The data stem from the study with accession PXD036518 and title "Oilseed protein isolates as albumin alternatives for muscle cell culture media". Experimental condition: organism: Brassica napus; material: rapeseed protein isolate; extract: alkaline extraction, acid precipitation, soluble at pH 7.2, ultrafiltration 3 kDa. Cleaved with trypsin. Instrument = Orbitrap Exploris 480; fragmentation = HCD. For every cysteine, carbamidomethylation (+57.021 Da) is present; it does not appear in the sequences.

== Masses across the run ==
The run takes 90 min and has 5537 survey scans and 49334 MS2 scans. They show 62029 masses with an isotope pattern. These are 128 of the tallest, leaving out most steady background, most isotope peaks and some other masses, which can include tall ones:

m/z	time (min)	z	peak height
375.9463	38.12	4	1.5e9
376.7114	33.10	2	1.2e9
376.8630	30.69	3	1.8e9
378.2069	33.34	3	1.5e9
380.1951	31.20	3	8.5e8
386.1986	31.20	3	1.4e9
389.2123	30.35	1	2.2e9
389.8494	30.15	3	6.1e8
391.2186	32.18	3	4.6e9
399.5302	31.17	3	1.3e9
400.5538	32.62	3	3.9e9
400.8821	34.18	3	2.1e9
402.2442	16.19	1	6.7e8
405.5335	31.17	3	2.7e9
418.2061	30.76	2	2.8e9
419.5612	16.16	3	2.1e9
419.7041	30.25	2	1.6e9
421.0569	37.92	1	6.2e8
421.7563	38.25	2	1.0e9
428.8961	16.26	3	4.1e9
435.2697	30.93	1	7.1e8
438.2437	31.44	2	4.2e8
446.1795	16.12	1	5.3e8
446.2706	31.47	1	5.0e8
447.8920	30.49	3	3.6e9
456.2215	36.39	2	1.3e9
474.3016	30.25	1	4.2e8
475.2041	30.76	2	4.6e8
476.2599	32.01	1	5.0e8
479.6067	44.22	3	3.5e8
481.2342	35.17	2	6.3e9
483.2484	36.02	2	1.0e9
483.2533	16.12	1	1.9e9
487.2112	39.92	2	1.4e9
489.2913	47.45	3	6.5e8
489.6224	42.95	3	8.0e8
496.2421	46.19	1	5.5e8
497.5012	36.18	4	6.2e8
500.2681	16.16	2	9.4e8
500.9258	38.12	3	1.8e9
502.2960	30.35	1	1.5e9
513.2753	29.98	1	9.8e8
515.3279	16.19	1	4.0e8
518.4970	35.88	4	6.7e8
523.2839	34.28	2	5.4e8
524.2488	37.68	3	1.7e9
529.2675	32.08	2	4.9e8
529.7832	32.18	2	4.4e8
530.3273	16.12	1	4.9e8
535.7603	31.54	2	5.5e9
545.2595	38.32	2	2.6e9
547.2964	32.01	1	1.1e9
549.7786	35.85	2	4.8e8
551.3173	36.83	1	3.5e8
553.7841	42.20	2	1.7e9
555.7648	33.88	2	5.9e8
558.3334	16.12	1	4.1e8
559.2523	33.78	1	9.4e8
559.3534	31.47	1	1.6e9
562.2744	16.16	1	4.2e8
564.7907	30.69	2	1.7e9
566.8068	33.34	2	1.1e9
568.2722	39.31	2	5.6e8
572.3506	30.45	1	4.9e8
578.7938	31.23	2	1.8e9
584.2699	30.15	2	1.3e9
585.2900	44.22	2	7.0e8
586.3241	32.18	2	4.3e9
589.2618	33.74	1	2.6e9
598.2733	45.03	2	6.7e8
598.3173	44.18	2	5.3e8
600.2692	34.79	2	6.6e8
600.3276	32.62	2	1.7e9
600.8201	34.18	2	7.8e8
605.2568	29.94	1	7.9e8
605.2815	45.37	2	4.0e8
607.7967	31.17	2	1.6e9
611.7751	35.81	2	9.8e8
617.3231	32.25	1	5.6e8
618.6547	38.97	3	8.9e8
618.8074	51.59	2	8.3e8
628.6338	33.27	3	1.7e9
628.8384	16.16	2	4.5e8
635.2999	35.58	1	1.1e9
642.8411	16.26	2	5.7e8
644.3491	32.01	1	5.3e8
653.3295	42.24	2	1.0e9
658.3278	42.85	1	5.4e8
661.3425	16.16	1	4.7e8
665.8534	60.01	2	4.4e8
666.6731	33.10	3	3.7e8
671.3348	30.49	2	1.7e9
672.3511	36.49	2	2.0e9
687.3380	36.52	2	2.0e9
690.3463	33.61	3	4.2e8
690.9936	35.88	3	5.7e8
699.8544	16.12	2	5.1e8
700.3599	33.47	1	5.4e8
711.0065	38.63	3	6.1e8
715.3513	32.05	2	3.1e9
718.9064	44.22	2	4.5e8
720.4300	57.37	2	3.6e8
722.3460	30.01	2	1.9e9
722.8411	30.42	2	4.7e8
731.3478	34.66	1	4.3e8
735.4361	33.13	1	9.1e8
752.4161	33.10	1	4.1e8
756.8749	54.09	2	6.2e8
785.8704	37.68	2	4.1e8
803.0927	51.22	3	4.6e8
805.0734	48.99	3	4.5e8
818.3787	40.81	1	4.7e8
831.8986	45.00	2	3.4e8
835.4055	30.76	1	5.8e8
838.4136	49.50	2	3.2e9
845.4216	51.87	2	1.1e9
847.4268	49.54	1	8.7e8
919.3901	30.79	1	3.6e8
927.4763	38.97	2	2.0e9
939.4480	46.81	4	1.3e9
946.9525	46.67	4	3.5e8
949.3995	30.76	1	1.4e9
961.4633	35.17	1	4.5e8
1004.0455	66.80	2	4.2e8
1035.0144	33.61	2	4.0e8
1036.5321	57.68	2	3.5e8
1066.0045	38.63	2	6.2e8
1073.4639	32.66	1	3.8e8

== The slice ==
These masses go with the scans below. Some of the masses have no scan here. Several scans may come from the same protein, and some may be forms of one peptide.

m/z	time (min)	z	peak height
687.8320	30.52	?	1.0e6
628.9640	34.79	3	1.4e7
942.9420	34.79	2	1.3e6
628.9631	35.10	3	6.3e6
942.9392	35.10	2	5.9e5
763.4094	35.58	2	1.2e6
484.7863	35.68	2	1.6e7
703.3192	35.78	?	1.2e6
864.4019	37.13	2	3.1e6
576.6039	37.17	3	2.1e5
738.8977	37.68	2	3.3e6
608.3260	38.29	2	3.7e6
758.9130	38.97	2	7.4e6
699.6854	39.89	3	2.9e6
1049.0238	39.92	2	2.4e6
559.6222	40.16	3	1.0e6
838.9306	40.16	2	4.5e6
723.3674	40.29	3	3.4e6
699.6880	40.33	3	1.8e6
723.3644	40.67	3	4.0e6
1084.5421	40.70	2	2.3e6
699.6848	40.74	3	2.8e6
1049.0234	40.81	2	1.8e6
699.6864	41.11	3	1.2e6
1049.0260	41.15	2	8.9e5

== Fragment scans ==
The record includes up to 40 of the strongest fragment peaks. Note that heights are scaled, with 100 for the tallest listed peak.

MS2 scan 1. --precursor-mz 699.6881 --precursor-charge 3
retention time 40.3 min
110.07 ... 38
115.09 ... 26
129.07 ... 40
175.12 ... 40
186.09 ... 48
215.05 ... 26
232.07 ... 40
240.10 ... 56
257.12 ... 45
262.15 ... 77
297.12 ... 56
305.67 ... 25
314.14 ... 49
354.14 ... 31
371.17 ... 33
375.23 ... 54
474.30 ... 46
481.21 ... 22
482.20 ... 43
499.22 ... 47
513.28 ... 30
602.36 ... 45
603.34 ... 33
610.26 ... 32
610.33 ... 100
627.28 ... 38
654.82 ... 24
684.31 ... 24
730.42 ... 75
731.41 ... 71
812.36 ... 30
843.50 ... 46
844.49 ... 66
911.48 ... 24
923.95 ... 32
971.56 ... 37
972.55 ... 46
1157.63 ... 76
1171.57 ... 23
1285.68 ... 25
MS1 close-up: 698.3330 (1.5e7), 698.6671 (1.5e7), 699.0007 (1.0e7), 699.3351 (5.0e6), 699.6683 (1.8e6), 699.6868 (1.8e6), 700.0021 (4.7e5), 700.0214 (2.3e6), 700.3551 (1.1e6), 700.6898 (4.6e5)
Peak labels: 175.12: y1 +R; 262.15: y2 +S; 375.23: y3 +I; 474.30: y4 +V; 602.36: y5 +Q; 730.42: y6 +Q; 843.50: y7 +L; 972.55: y8 +Q[+0.9840]; 1157.63: y10 +GQ; 1285.68: y11 +Q; 257.12: b2 +QQ; 314.14: b3 +G; 371.17: b4 +G; 499.22: b5 +Q; 627.28: b6 +Q; 684.31: b7 +G; 812.36: b8 +Q; 240.10: b2-NH3; 297.12: b3-NH3; 354.14: b4-NH3; 481.21: b5-H2O; 482.20: b5-NH3; 610.26: b6-NH3; 186.09: internal QG
Candidate: QQGGQQGQQGQQ[+0.9840]LQQVISR
Confidence: 40%
Could also be: QQGGQQGQQGQ[+0.9840]QLQQVISR (35%); QQGGQQGQQGQQLQ[+0.9840]QVISR (10%); QQGGQQGQQGQQLQQ[+0.9840]VISR (5%)
These differ only in where the modification sits.

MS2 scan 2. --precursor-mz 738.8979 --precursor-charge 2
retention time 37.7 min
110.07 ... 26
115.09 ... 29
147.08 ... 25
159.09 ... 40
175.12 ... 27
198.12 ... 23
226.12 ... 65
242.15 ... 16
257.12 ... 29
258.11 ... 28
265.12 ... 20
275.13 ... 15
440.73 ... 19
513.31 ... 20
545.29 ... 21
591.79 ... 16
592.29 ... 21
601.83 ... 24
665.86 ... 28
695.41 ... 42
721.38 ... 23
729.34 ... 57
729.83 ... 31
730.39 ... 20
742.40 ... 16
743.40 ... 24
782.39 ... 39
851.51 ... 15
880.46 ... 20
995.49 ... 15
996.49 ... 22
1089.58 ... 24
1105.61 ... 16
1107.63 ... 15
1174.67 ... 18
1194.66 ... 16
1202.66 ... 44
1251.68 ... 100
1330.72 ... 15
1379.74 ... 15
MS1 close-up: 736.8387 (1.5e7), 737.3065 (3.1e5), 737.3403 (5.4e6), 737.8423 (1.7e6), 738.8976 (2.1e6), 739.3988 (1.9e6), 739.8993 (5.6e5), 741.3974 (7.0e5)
Peak labels: 147.08: y1 +Q; 275.13: y2 +Q; 695.41: y6; 851.51: y7 +R; 1107.63: y9 +QQ; 782.39: b7; 1089.58: b10 +PPL; 545.29: b10^2+; 1202.66: b11 +L; 601.83: b11^2+; 1330.72: b12 +Q; 665.86: b12^2+; 257.12: y2-H2O; 258.11: y2-NH3; 1174.67: a11
Candidate: SQGPQQRPPLLQQ
Confidence: 99%
Could also be: none in contention

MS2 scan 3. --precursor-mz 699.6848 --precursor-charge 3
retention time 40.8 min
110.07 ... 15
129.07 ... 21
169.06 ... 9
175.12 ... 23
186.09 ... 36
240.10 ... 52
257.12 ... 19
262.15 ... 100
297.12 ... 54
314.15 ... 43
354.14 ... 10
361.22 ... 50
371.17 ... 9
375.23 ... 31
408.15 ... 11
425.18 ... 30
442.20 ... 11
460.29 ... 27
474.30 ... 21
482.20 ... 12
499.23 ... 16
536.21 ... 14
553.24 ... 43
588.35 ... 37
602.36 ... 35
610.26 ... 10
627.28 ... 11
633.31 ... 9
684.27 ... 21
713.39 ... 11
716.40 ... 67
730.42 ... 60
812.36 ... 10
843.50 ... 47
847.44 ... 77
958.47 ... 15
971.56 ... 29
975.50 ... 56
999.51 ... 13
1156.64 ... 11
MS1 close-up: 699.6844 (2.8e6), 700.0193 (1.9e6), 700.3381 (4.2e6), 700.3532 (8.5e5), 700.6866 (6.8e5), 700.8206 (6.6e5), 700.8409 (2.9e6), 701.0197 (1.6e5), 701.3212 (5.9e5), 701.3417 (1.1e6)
Peak labels: 175.12: y1 +R; 262.15: y2 +S; 375.23: y3 +I; 474.30: y4 +V; 602.36: y5 +Q; 730.42: y6 +Q; 843.50: y7 +L; 971.56: y8 +Q; 1156.64: y10 +GQ; 257.12: b2 +QQ; 314.15: b3 +G; 371.17: b4 +G; 499.23: b5 +Q; 627.28: b6 +Q; 812.36: b8 +GQ; 713.39: y6-NH3; 240.10: b2-NH3; 297.12: b3-NH3; 354.14: b4-NH3; 482.20: b5-NH3; 610.26: b6-NH3; 186.09: internal QG; 442.20: internal QQGQ
Candidate: QQGGQQGQQ[+0.9840]GQQLQQVISR
Confidence: 55%
Could also be: QQGGQQGQ[+0.9840]QGQQLQQVISR (25%); QQGGQQGQQGQQLQQVISR as its M+1 isotope (5%)

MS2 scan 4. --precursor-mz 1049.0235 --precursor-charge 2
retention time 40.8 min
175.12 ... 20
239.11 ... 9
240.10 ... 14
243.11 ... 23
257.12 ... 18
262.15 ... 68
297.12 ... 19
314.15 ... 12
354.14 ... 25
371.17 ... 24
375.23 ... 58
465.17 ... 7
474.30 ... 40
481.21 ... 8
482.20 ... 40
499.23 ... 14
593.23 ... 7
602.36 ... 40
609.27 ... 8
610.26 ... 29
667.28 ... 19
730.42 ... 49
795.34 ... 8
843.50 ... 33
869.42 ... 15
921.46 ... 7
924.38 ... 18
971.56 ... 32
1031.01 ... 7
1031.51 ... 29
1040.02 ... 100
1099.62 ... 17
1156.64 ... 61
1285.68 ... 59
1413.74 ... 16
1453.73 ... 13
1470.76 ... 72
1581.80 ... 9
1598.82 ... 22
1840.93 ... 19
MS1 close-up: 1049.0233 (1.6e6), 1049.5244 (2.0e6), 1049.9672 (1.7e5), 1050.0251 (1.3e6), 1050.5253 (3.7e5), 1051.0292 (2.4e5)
Peak labels: 175.12: y1 +R; 262.15: y2 +S; 375.23: y3 +I; 474.30: y4 +V; 602.36: y5 +Q; 730.42: y6 +Q; 843.50: y7 +L; 971.56: y8 +Q; 1099.62: y9 +Q; 1156.64: y10 +G; 1285.68: y11 +Q[+0.9840]; 1413.74: y12 +Q; 1470.76: y13 +G; 1598.82: y14 +Q; 1840.93: y17 +GGQ; 257.12: b2 +QQ; 314.15: b3 +G; 371.17: b4 +G; 499.23: b5 +Q; 1453.73: y13-NH3; 1581.80: y14-NH3; 239.11: b2-H2O; 240.10: b2-NH3; 297.12: b3-NH3; 354.14: b4-NH3; 481.21: b5-H2O; 482.20: b5-NH3; 609.27: b6-H2O; 610.26: b6-NH3; 667.28: b7-NH3; 924.38: b9-NH3; 1040.02: precursor-H2O^2+; 243.11: internal QGG
Candidate: QQGGQQGQQ[+0.9840]GQQLQQVISR
Confidence: 98%
Could also be: none in contention

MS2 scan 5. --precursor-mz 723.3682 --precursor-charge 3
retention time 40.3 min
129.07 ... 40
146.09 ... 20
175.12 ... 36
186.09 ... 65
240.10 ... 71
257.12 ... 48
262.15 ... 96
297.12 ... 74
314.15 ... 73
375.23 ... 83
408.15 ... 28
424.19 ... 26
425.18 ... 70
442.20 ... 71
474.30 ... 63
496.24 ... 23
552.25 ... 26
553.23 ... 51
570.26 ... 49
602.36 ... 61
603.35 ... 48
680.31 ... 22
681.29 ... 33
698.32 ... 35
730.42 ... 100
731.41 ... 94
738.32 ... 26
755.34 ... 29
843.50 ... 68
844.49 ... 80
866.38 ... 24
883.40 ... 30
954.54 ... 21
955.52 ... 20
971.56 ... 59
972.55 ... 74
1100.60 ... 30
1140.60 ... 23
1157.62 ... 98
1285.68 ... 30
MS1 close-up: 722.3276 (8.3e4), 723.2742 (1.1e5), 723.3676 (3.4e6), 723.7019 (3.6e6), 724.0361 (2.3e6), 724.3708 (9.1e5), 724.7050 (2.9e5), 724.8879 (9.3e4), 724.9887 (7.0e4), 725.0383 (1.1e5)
Peak labels: 175.12: y1 +R; 262.15: y2 +S; 375.23: y3 +I; 474.30: y4 +V; 602.36: y5 +Q; 730.42: y6 +Q; 843.50: y7 +L; 971.56: y8 +Q; 1100.60: y9 +Q[+0.9840]; 1157.62: y10 +G; 1285.68: y11 +Q; 257.12: b2 +QQ; 314.15: b3 +G; 442.20: b4 +Q; 570.26: b5 +Q; 698.32: b6 +Q; 755.34: b7 +G; 883.40: b8 +Q; 954.54: y8-NH3; 1140.60: y10-NH3; 240.10: b2-NH3; 297.12: b3-NH3; 424.19: b4-H2O; 425.18: b4-NH3; 552.25: b5-H2O; 553.23: b5-NH3; 680.31: b6-H2O; 681.29: b6-NH3; 738.32: b7-NH3; 866.38: b8-NH3; 186.09: internal QG
Candidate: QQGQQQGQQGQ[+0.9840]QLQQVISR
Confidence: 30%
Could also be: QQGQQQGQQGQQ[+0.9840]LQQVISR (25%); QQGQQQGQQGQQLQ[+0.9840]QVISR (20%); QQGQQQGQQGQQLQQ[+0.9840]VISR (15%)
These differ only in where the modification sits.

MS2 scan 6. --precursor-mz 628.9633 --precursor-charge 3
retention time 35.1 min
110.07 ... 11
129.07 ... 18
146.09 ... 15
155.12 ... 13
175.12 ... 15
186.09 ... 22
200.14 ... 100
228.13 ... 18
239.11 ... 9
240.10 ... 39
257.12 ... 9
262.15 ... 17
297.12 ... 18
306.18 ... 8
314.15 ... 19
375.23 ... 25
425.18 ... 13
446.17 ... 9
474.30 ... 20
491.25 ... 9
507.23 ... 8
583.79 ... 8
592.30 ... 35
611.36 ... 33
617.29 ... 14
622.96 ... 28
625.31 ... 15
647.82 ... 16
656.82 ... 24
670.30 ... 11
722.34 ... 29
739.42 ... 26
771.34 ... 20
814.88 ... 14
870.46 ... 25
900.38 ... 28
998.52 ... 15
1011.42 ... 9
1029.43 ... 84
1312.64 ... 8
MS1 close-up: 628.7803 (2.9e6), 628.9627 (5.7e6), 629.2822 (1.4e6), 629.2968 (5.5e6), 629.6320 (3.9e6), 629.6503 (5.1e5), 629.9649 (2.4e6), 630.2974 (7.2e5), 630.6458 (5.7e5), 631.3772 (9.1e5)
Peak labels: 175.12: y1 +R; 262.15: y2 +S; 375.23: y3 +I; 474.30: y4 +V; 611.36: y5 +H; 306.18: y5^2+; 739.42: y6 +Q; 870.46: y7 +M; 998.52: y8 +Q; 592.30: y10^2+ +GQ; 1312.64: y11 +Q[+0.9840]; 656.82: y11^2+; 722.34: y12^2+ +M; 814.88: y14^2+ +GQ; 257.12: b2 +QQ; 314.15: b3 +G; 491.25: y8-NH3^2+; 583.79: y10-NH3^2+; 647.82: y11-H2O^2+; 239.11: b2-H2O; 240.10: b2-NH3; 297.12: b3-NH3; 425.18: b4-NH3; 622.96: precursor-H2O^3+; 186.09: internal QG; 446.17: internal GQMQ[+0.9840]; 110.07: Imm-H
Candidate: QQGQMQ[+0.9840]GQQMQHVISR
Confidence: 98%
Could also be: none in contention

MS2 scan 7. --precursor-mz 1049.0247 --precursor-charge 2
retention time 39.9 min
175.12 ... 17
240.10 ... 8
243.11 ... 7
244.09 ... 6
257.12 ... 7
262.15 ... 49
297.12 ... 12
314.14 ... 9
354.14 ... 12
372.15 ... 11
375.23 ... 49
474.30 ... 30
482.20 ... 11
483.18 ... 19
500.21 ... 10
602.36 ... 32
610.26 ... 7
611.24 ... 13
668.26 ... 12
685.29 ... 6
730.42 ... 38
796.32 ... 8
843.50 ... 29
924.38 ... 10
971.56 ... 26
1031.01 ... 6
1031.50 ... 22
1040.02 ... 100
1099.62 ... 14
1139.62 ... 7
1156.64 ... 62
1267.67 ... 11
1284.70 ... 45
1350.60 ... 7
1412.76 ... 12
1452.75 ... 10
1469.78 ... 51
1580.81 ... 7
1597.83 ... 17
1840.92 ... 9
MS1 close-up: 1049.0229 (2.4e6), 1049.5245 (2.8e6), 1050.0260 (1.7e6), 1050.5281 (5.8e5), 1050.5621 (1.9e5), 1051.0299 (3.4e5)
The same precursor as scan 4. A modification may sit on another residue here, which would move the fragments between the two sites. The peaks in common include scan 4's y4, y5, y6, y7, y8, y9, y10 and y17.
Peak labels: 175.12: y1 +R; 262.15: y2 +S; 375.23: y3 +I; 474.30: y4 +V; 602.36: y5 +Q; 730.42: y6 +Q; 843.50: y7 +L; 971.56: y8 +Q; 1099.62: y9 +Q; 1156.64: y10 +G; 1284.70: y11 +Q; 1412.76: y12 +Q; 1469.78: y13 +G; 1597.83: y14 +Q; 1840.92: y17 +GGQ[+0.9840]; 257.12: b2 +QQ; 314.14: b3 +G; 500.21: b5 +GQ[+0.9840]; 685.29: b7 +QG; 1139.62: y10-NH3; 1267.67: y11-NH3; 1452.75: y13-NH3; 1580.81: y14-NH3; 240.10: b2-NH3; 297.12: b3-NH3; 354.14: b4-NH3; 482.20: b5-H2O; 483.18: b5-NH3; 610.26: b6-H2O; 611.24: b6-NH3; 668.26: b7-NH3; 796.32: b8-NH3; 924.38: b9-NH3; 1350.60: b13-NH3; 1040.02: precursor-H2O^2+; 243.11: internal QGG; 244.09: internal GGQ[+0.9840]; 372.15: internal QGGQ[+0.9840]
Candidate: QQGGQ[+0.9840]QGQQGQQLQQVISR
Confidence: 85%
Could also be: none in contention

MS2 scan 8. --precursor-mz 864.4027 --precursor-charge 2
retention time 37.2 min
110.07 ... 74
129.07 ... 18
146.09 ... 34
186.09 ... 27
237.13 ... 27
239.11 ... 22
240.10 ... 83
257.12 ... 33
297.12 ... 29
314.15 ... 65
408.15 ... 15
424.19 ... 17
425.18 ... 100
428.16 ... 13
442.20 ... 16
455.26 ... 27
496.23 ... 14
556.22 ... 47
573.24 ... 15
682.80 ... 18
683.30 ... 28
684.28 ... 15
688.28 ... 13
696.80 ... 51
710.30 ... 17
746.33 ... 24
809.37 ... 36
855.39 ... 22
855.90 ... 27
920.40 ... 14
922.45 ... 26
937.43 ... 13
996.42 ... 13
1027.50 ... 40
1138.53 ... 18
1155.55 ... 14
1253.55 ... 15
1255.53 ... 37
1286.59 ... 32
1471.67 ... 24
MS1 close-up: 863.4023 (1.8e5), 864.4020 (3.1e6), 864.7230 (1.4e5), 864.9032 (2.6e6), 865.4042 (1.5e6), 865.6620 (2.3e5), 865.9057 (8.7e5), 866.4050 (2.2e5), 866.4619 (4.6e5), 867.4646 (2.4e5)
Relative to scan 6, the neutral mass is about 157.08 Da lighter. The peaks in common include that scan's b2 and b3. Moved by the same mass: scan 6's y11 to 1155.55 (y10 here).
Peak labels: 455.26: y4; 1027.50: y9; 1155.55: y10 +Q; 1286.59: y11 +M; 1471.67: y13 +GQ; 257.12: b2 +QQ; 314.15: b3 +G; 442.20: b4 +Q; 573.24: b5 +M; 1138.53: y10-NH3; 239.11: b2-H2O; 240.10: b2-NH3; 297.12: b3-NH3; 424.19: b4-H2O; 425.18: b4-NH3; 556.22: b5-NH3; 684.28: b6-NH3; 996.42: b9-H2O; 1255.53: b11-H2O; 696.80: b12-H2O^2+; 746.33: b13-H2O^2+; 855.39: precursor-H2O^2+; 186.09: internal QG; 237.13: internal HV; 496.23: internal MQHV; 110.07: Imm-H; 855.90: precursor-H2O^2+ 13C
Candidate: QQGQMQGQQMQHVIS
Confidence: 90%
Could also be: none in contention

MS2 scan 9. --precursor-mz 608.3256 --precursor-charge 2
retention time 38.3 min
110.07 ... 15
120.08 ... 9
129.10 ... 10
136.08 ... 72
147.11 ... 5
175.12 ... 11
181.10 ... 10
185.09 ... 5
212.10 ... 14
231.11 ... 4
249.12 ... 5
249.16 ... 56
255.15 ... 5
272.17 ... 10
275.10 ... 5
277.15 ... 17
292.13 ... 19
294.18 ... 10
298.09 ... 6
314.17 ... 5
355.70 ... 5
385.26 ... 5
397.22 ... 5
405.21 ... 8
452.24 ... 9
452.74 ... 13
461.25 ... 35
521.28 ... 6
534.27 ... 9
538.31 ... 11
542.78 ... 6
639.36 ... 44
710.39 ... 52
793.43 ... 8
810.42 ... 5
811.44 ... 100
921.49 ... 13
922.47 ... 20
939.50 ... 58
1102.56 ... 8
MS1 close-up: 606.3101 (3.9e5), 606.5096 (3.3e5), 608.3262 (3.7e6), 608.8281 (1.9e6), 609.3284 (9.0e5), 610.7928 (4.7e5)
Peak labels: 175.12: y1 +R; 272.17: y2 +P; 385.26: y3 +L; 538.31: y4 +H[+15.9949]; 639.36: y5 +T; 710.39: y6 +A; 355.70: y6^2+; 811.44: y7 +T; 939.50: y8 +Q; 1102.56: y9 +Y; 277.15: b2 +IY; 405.21: b3 +Q; 255.15: y2-NH3; 521.28: y4-NH3; 793.43: y7-H2O; 397.22: y7-H2O^2+; 921.49: y8-H2O; 922.47: y8-NH3; 461.25: y8-H2O^2+; 542.78: y9-H2O^2+; 249.16: a2; 292.13: internal YQ; 110.07: Imm-H; 136.08: Imm-Y
Candidate: IYQTATH[+15.9949]LPR
Confidence: 90%
Could also be: none in contention

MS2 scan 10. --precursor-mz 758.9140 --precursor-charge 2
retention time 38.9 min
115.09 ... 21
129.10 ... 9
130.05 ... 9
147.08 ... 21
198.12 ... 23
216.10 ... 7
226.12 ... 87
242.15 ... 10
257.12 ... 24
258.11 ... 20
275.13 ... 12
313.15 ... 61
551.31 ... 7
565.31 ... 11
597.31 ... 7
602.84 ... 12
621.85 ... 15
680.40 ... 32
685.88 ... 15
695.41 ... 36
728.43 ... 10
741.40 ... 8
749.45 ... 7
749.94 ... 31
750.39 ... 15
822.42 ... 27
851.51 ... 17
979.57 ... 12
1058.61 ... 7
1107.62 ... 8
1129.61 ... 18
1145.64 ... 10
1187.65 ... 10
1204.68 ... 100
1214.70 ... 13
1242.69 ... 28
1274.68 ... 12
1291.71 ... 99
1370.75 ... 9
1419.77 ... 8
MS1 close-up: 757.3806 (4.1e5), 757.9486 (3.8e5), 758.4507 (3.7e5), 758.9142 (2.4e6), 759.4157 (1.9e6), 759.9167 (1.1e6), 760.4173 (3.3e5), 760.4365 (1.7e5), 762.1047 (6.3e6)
Peak labels: 147.08: y1 +Q; 275.13: y2 +Q; 695.41: y6; 851.51: y7 +R; 979.57: y8 +Q; 1107.62: y9 +Q; 1204.68: y10 +P; 602.84: y10^2+; 1291.71: y11 +S; 1419.77: y12 +Q; 226.12: b2 +PQ; 313.15: b3 +S; 822.42: b7; 1129.61: b10 +PPL; 565.31: b10^2+; 1242.69: b11 +L; 621.85: b11^2+; 1370.75: b12 +Q; 685.88: b12^2+; 130.05: y1-NH3; 257.12: y2-H2O; 258.11: y2-NH3; 1187.65: y10-NH3; 1274.68: y11-NH3; 198.12: a2; 1214.70: a11; 750.39: precursor-NH3^2+; 216.10: internal QS; 242.15: internal LQ
Candidate: PQSPQQRPPLLQQ
Confidence: 99%
Could also be: none in contention

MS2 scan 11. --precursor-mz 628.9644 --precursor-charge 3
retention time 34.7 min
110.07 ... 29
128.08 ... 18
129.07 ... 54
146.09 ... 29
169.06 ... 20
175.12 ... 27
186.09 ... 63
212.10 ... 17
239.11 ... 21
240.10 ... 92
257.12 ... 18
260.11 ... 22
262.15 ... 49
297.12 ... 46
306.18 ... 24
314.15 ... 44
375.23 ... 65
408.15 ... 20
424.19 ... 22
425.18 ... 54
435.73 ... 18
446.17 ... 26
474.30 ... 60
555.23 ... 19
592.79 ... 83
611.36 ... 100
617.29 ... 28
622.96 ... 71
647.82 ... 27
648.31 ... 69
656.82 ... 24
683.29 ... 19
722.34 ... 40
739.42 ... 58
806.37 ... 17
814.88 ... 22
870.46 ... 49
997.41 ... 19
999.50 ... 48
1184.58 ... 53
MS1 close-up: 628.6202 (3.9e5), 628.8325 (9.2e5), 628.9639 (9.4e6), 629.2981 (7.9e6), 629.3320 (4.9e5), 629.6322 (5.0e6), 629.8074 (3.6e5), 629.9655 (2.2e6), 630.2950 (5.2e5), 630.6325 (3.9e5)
Same precursor as scan 6 and at about the same time. A modification may sit on another residue here, which would move the fragments between the two sites. Shared peaks include scan 6's y4, y5, y5^2+, y6, y7, y11^2+, y12^2+ and y14^2+.
Peak labels: 175.12: y1 +R; 262.15: y2 +S; 375.23: y3 +I; 474.30: y4 +V; 611.36: y5 +H; 306.18: y5^2+; 739.42: y6 +Q; 870.46: y7 +M; 435.73: y7^2+; 999.50: y8 +Q[+0.9840]; 1184.58: y10 +GQ; 592.79: y10^2+; 656.82: y11^2+ +Q; 722.34: y12^2+ +M; 814.88: y14^2+ +GQ; 257.12: b2 +QQ; 314.15: b3 +G; 647.82: y11-H2O^2+; 648.31: y11-NH3^2+; 806.37: y14-NH3^2+; 239.11: b2-H2O; 240.10: b2-NH3; 297.12: b3-NH3; 424.19: b4-H2O; 425.18: b4-NH3; 555.23: b5-H2O; 683.29: b6-H2O; 997.41: b9-H2O; 622.96: precursor-H2O^3+; 186.09: internal QG; 260.11: internal QM; 110.07: Imm-H
Candidate: QQGQMQGQQ[+0.9840]MQHVISR
Confidence: 95%
Could also be: none in contention

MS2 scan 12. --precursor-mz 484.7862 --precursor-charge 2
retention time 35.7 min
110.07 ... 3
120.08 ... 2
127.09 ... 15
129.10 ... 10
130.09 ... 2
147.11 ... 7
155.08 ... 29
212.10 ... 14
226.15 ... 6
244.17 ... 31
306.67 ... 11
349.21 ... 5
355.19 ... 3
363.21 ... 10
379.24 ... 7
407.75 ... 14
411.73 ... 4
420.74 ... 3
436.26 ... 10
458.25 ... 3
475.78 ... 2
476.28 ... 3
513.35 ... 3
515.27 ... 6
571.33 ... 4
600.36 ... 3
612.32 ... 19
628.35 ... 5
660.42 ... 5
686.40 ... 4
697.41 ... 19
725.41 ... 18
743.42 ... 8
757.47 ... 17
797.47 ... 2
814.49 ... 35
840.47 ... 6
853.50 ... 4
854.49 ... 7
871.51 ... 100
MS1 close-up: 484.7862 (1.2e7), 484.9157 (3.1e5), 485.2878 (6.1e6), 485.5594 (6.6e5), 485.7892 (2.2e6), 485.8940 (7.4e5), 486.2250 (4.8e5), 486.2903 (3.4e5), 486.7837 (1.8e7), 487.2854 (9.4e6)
Peak labels: 147.11: y1 +K; 244.17: y2 +P; 513.35: y4 +RI; 660.42: y5 +F; 757.47: y6 +P; 379.24: y6^2+; 814.49: y7 +G; 407.75: y7^2+; 871.51: y8 +G; 436.26: y8^2+; 155.08: b2 +PG; 212.10: b3 +G; 612.32: b6 +PFR; 306.67: b6^2+; 725.41: b7 +I; 363.21: b7^2+; 411.73: b8^2+ +P; 129.10: y1-H2O; 130.09: y1-NH3; 226.15: y2-H2O; 797.47: y7-NH3; 854.49: y8-NH3; 127.09: a2; 697.41: a7; 475.78: precursor-H2O^2+; 476.28: precursor-NH3^2+; 458.25: internal GPFR; 120.08: Imm-F
Candidate: PGGPFRIPK
Confidence: 99%
Could also be: none in contention

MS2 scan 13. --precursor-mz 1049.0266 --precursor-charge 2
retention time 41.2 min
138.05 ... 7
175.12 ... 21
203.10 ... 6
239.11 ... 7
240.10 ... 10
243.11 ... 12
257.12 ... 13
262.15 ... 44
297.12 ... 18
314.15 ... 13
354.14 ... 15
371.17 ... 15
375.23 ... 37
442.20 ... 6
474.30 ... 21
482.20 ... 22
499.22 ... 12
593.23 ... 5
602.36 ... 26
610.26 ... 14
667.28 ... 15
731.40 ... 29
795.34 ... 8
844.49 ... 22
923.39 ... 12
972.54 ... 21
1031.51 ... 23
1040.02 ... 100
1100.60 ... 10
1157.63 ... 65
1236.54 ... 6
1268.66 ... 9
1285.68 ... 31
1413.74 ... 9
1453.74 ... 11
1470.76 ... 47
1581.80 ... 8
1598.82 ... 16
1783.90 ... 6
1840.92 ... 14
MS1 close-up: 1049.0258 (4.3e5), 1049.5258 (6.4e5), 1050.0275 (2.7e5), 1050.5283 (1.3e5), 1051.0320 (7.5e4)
The same precursor as scan 7. A modification may sit on another residue here, which would move the fragments between the two sites. Shared peaks include scan 7's b2, b3, y1, y2, y3, y4, y5 and y17.
Peak labels: 175.12: y1 +R; 262.15: y2 +S; 375.23: y3 +I; 474.30: y4 +V; 602.36: y5 +Q; 731.40: y6 +Q[+0.9840]; 844.49: y7 +L; 972.54: y8 +Q; 1100.60: y9 +Q; 1157.63: y10 +G; 1285.68: y11 +Q; 1413.74: y12 +Q; 1470.76: y13 +G; 1598.82: y14 +Q; 1783.90: y16 +GQ; 1840.92: y17 +G; 257.12: b2 +QQ; 314.15: b3 +G; 371.17: b4 +G; 499.22: b5 +Q; 1268.66: y11-NH3; 1453.74: y13-NH3; 1581.80: y14-NH3; 239.11: b2-H2O; 240.10: b2-NH3; 297.12: b3-NH3; 354.14: b4-NH3; 482.20: b5-NH3; 610.26: b6-NH3; 667.28: b7-NH3; 795.34: b8-NH3; 923.39: b9-NH3; 1236.54: b12-NH3; 1040.02: precursor-H2O^2+; 243.11: internal QGG; 442.20: internal QQGQ
Candidate: QQGGQQGQQGQQLQ[+0.9840]QVISR
Confidence: 95%
Could also be: none in contention

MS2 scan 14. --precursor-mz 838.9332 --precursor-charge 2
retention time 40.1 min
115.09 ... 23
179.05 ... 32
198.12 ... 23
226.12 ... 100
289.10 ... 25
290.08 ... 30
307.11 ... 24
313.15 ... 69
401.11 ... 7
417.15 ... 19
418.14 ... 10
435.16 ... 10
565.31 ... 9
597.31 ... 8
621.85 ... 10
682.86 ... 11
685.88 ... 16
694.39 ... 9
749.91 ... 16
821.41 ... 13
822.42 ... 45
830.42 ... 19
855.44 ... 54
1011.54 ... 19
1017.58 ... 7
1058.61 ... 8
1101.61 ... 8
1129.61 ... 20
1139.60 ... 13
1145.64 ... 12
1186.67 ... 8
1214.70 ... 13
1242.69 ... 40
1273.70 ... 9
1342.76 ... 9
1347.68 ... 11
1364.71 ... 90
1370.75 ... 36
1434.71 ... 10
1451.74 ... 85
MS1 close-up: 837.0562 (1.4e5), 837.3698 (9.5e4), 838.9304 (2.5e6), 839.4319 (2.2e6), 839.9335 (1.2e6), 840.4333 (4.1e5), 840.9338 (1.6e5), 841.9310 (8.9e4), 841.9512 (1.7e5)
Compared with scan 10, the neutral mass is about 160.04 Da heavier. The peaks in common include scan 10's b3, b7, b10, b10^2+, b11, b11^2+, b12 and b12^2+. Shifted by that mass: that scan's y1 to 307.11 (y2 here), y2 to 435.16 (y3 here), y6 to 855.44 (y7 here), y7 to 1011.54 (y8 here), y8 to 1139.60 (y9 here).
Peak labels: 179.05: y1 +C; 307.11: y2 +Q; 435.16: y3 +Q; 855.44: y7; 1011.54: y8 +R; 1139.60: y9 +Q; 1364.71: y11 +PQ; 682.86: y11^2+; 1451.74: y12 +S; 226.12: b2 +PQ; 313.15: b3 +S; 822.42: b7; 1129.61: b10 +PPL; 565.31: b10^2+; 1242.69: b11 +L; 621.85: b11^2+; 1370.75: b12 +Q; 685.88: b12^2+; 749.91: b13^2+ +Q; 289.10: y2-H2O; 290.08: y2-NH3; 417.15: y3-H2O; 418.14: y3-NH3; 1347.68: y11-NH3; 1434.71: y12-NH3; 198.12: a2; 1101.61: a10; 1214.70: a11; 1342.76: a12; 830.42: precursor-NH3^2+
Candidate: PQSPQQRPPLLQQC
Confidence: 99%
Could also be: none in contention

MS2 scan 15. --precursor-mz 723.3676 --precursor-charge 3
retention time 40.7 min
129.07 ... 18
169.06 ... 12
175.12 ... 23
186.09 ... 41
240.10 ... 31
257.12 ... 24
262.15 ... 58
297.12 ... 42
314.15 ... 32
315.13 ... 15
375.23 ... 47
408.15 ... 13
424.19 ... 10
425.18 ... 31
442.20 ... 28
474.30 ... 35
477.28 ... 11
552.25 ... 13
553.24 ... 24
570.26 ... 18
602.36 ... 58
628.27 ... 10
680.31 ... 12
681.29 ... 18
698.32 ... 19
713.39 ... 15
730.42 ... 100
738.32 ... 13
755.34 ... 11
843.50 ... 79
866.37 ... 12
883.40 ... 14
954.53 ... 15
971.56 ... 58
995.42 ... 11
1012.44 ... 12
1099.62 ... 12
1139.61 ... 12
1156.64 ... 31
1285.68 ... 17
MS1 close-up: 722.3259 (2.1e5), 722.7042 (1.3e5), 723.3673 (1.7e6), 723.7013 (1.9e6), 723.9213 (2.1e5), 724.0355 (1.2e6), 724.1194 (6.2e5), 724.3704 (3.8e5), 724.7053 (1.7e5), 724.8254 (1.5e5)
Peak labels: 175.12: y1 +R; 262.15: y2 +S; 375.23: y3 +I; 474.30: y4 +V; 602.36: y5 +Q; 730.42: y6 +Q; 843.50: y7 +L; 971.56: y8 +Q; 1099.62: y9 +Q; 1156.64: y10 +G; 1285.68: y11 +Q[+0.9840]; 257.12: b2 +QQ; 314.15: b3 +G; 442.20: b4 +Q; 570.26: b5 +Q; 698.32: b6 +Q; 755.34: b7 +G; 883.40: b8 +Q; 1012.44: b9 +Q[+0.9840]; 713.39: y6-NH3; 954.53: y8-NH3; 477.28: y8-H2O^2+; 1139.61: y10-NH3; 240.10: b2-NH3; 297.12: b3-NH3; 424.19: b4-H2O; 425.18: b4-NH3; 552.25: b5-H2O; 553.24: b5-NH3; 680.31: b6-H2O; 681.29: b6-NH3; 738.32: b7-NH3; 866.37: b8-NH3; 995.42: b9-NH3; 186.09: internal QG; 315.13: internal GQQ[+0.9840]
Candidate: QQGQQQGQQ[+0.9840]GQQLQQVISR
Confidence: 90%
Could also be: QQGQQQGQQGQQLQQVISR as its M+1 isotope (5%)
The 1 Da shift has two readings: isotope or deamidation.

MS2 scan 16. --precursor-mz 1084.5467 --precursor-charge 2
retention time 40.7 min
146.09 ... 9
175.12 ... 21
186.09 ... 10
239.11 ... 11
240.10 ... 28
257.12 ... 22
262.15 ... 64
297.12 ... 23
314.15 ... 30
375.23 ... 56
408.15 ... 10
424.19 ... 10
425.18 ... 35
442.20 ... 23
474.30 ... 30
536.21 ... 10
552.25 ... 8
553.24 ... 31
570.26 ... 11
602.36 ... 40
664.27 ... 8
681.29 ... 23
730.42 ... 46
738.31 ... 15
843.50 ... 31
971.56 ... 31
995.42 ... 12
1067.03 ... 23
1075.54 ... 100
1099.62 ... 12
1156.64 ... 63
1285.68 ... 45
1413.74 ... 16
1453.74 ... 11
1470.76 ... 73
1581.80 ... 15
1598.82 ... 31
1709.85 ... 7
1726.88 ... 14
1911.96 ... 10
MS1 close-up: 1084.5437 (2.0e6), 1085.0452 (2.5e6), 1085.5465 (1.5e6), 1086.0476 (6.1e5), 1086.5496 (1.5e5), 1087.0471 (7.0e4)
The same neutral mass as scan 15, at another charge and at about the same time. The peaks in common include that scan's y4, y5, y6, y7, y8, y9, y10 and y11.
Peak labels: 175.12: y1 +R; 262.15: y2 +S; 375.23: y3 +I; 474.30: y4 +V; 602.36: y5 +Q; 730.42: y6 +Q; 843.50: y7 +L; 971.56: y8 +Q; 1099.62: y9 +Q; 1156.64: y10 +G; 1285.68: y11 +Q[+0.9840]; 1413.74: y12 +Q; 1470.76: y13 +G; 1598.82: y14 +Q; 1726.88: y15 +Q; 1911.96: y17 +GQ; 257.12: b2 +QQ; 314.15: b3 +G; 442.20: b4 +Q; 570.26: b5 +Q; 1453.74: y13-NH3; 1581.80: y14-NH3; 1709.85: y15-NH3; 239.11: b2-H2O; 240.10: b2-NH3; 297.12: b3-NH3; 424.19: b4-H2O; 425.18: b4-NH3; 552.25: b5-H2O; 553.24: b5-NH3; 681.29: b6-NH3; 738.31: b7-NH3; 995.42: b9-NH3; 1075.54: precursor-H2O^2+; 186.09: internal QG
Candidate: QQGQQQGQQ[+0.9840]GQQLQQVISR
Confidence: 98%
Could also be: none in contention

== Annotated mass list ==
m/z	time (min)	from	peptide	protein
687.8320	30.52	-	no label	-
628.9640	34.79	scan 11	QQGQMQGQQ[+0.9840]MQHVISR	a variant or close relative of NAP1
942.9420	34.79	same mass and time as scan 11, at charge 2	QQGQMQGQQ[+0.9840]MQHVISR	a variant or close relative of NAP1
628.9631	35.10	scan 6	QQGQMQ[+0.9840]GQQMQHVISR	a variant or close relative of NAP1
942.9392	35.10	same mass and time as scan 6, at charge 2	QQGQMQ[+0.9840]GQQMQHVISR	a variant or close relative of NAP1
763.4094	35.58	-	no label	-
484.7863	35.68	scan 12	PGGPFRIPK	a variant or close relative of NAP1
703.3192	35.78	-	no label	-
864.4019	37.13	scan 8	QQGQMQGQQMQHVIS	a variant or close relative of NAP1
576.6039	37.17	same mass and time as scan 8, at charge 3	QQGQMQGQQMQHVIS	a variant or close relative of NAP1
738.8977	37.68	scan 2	SQGPQQRPPLLQQ	a variant or close relative of NAP1
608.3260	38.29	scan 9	IYQTATH[+15.9949]LPR	a variant or close relative of NAP1
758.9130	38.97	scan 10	PQSPQQRPPLLQQ	a variant or close relative of NAP1
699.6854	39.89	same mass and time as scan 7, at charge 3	QQGGQ[+0.9840]QGQQGQQLQQVISR	a variant or close relative of NAP1
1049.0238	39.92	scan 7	QQGGQ[+0.9840]QGQQGQQLQQVISR	a variant or close relative of NAP1
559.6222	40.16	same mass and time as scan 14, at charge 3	PQSPQQRPPLLQQC	a variant or close relative of NAP1
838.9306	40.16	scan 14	PQSPQQRPPLLQQC	a variant or close relative of NAP1
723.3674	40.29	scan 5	QQGQQQGQQGQ[+0.9840]QLQQVISR (site uncertain)	a variant or close relative of NAP1
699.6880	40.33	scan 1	QQGGQQGQQGQQ[+0.9840]LQQVISR (site uncertain)	a variant or close relative of NAP1
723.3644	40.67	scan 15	QQGQQQGQQ[+0.9840]GQQLQQVISR	a variant or close relative of NAP1
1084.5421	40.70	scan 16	QQGQQQGQQ[+0.9840]GQQLQQVISR	a variant or close relative of NAP1
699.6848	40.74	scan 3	QQGGQQGQQ[+0.9840]GQQLQQVISR (modification uncertain)	a variant or close relative of NAP1
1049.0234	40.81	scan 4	QQGGQQGQQ[+0.9840]GQQLQQVISR	a variant or close relative of NAP1
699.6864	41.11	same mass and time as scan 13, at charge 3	QQGGQQGQQGQQLQ[+0.9840]QVISR	a variant or close relative of NAP1
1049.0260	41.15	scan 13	QQGGQQGQQGQQLQ[+0.9840]QVISR	a variant or close relative of NAP1

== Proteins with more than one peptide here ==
- Scans 1, 2, 3, 4, 5, 6, 7, 8, 9, 10, 11, 12, 13, 14, 15 and 16: 9 peptides of Napin (NAP1, P17333) or of its close relatives.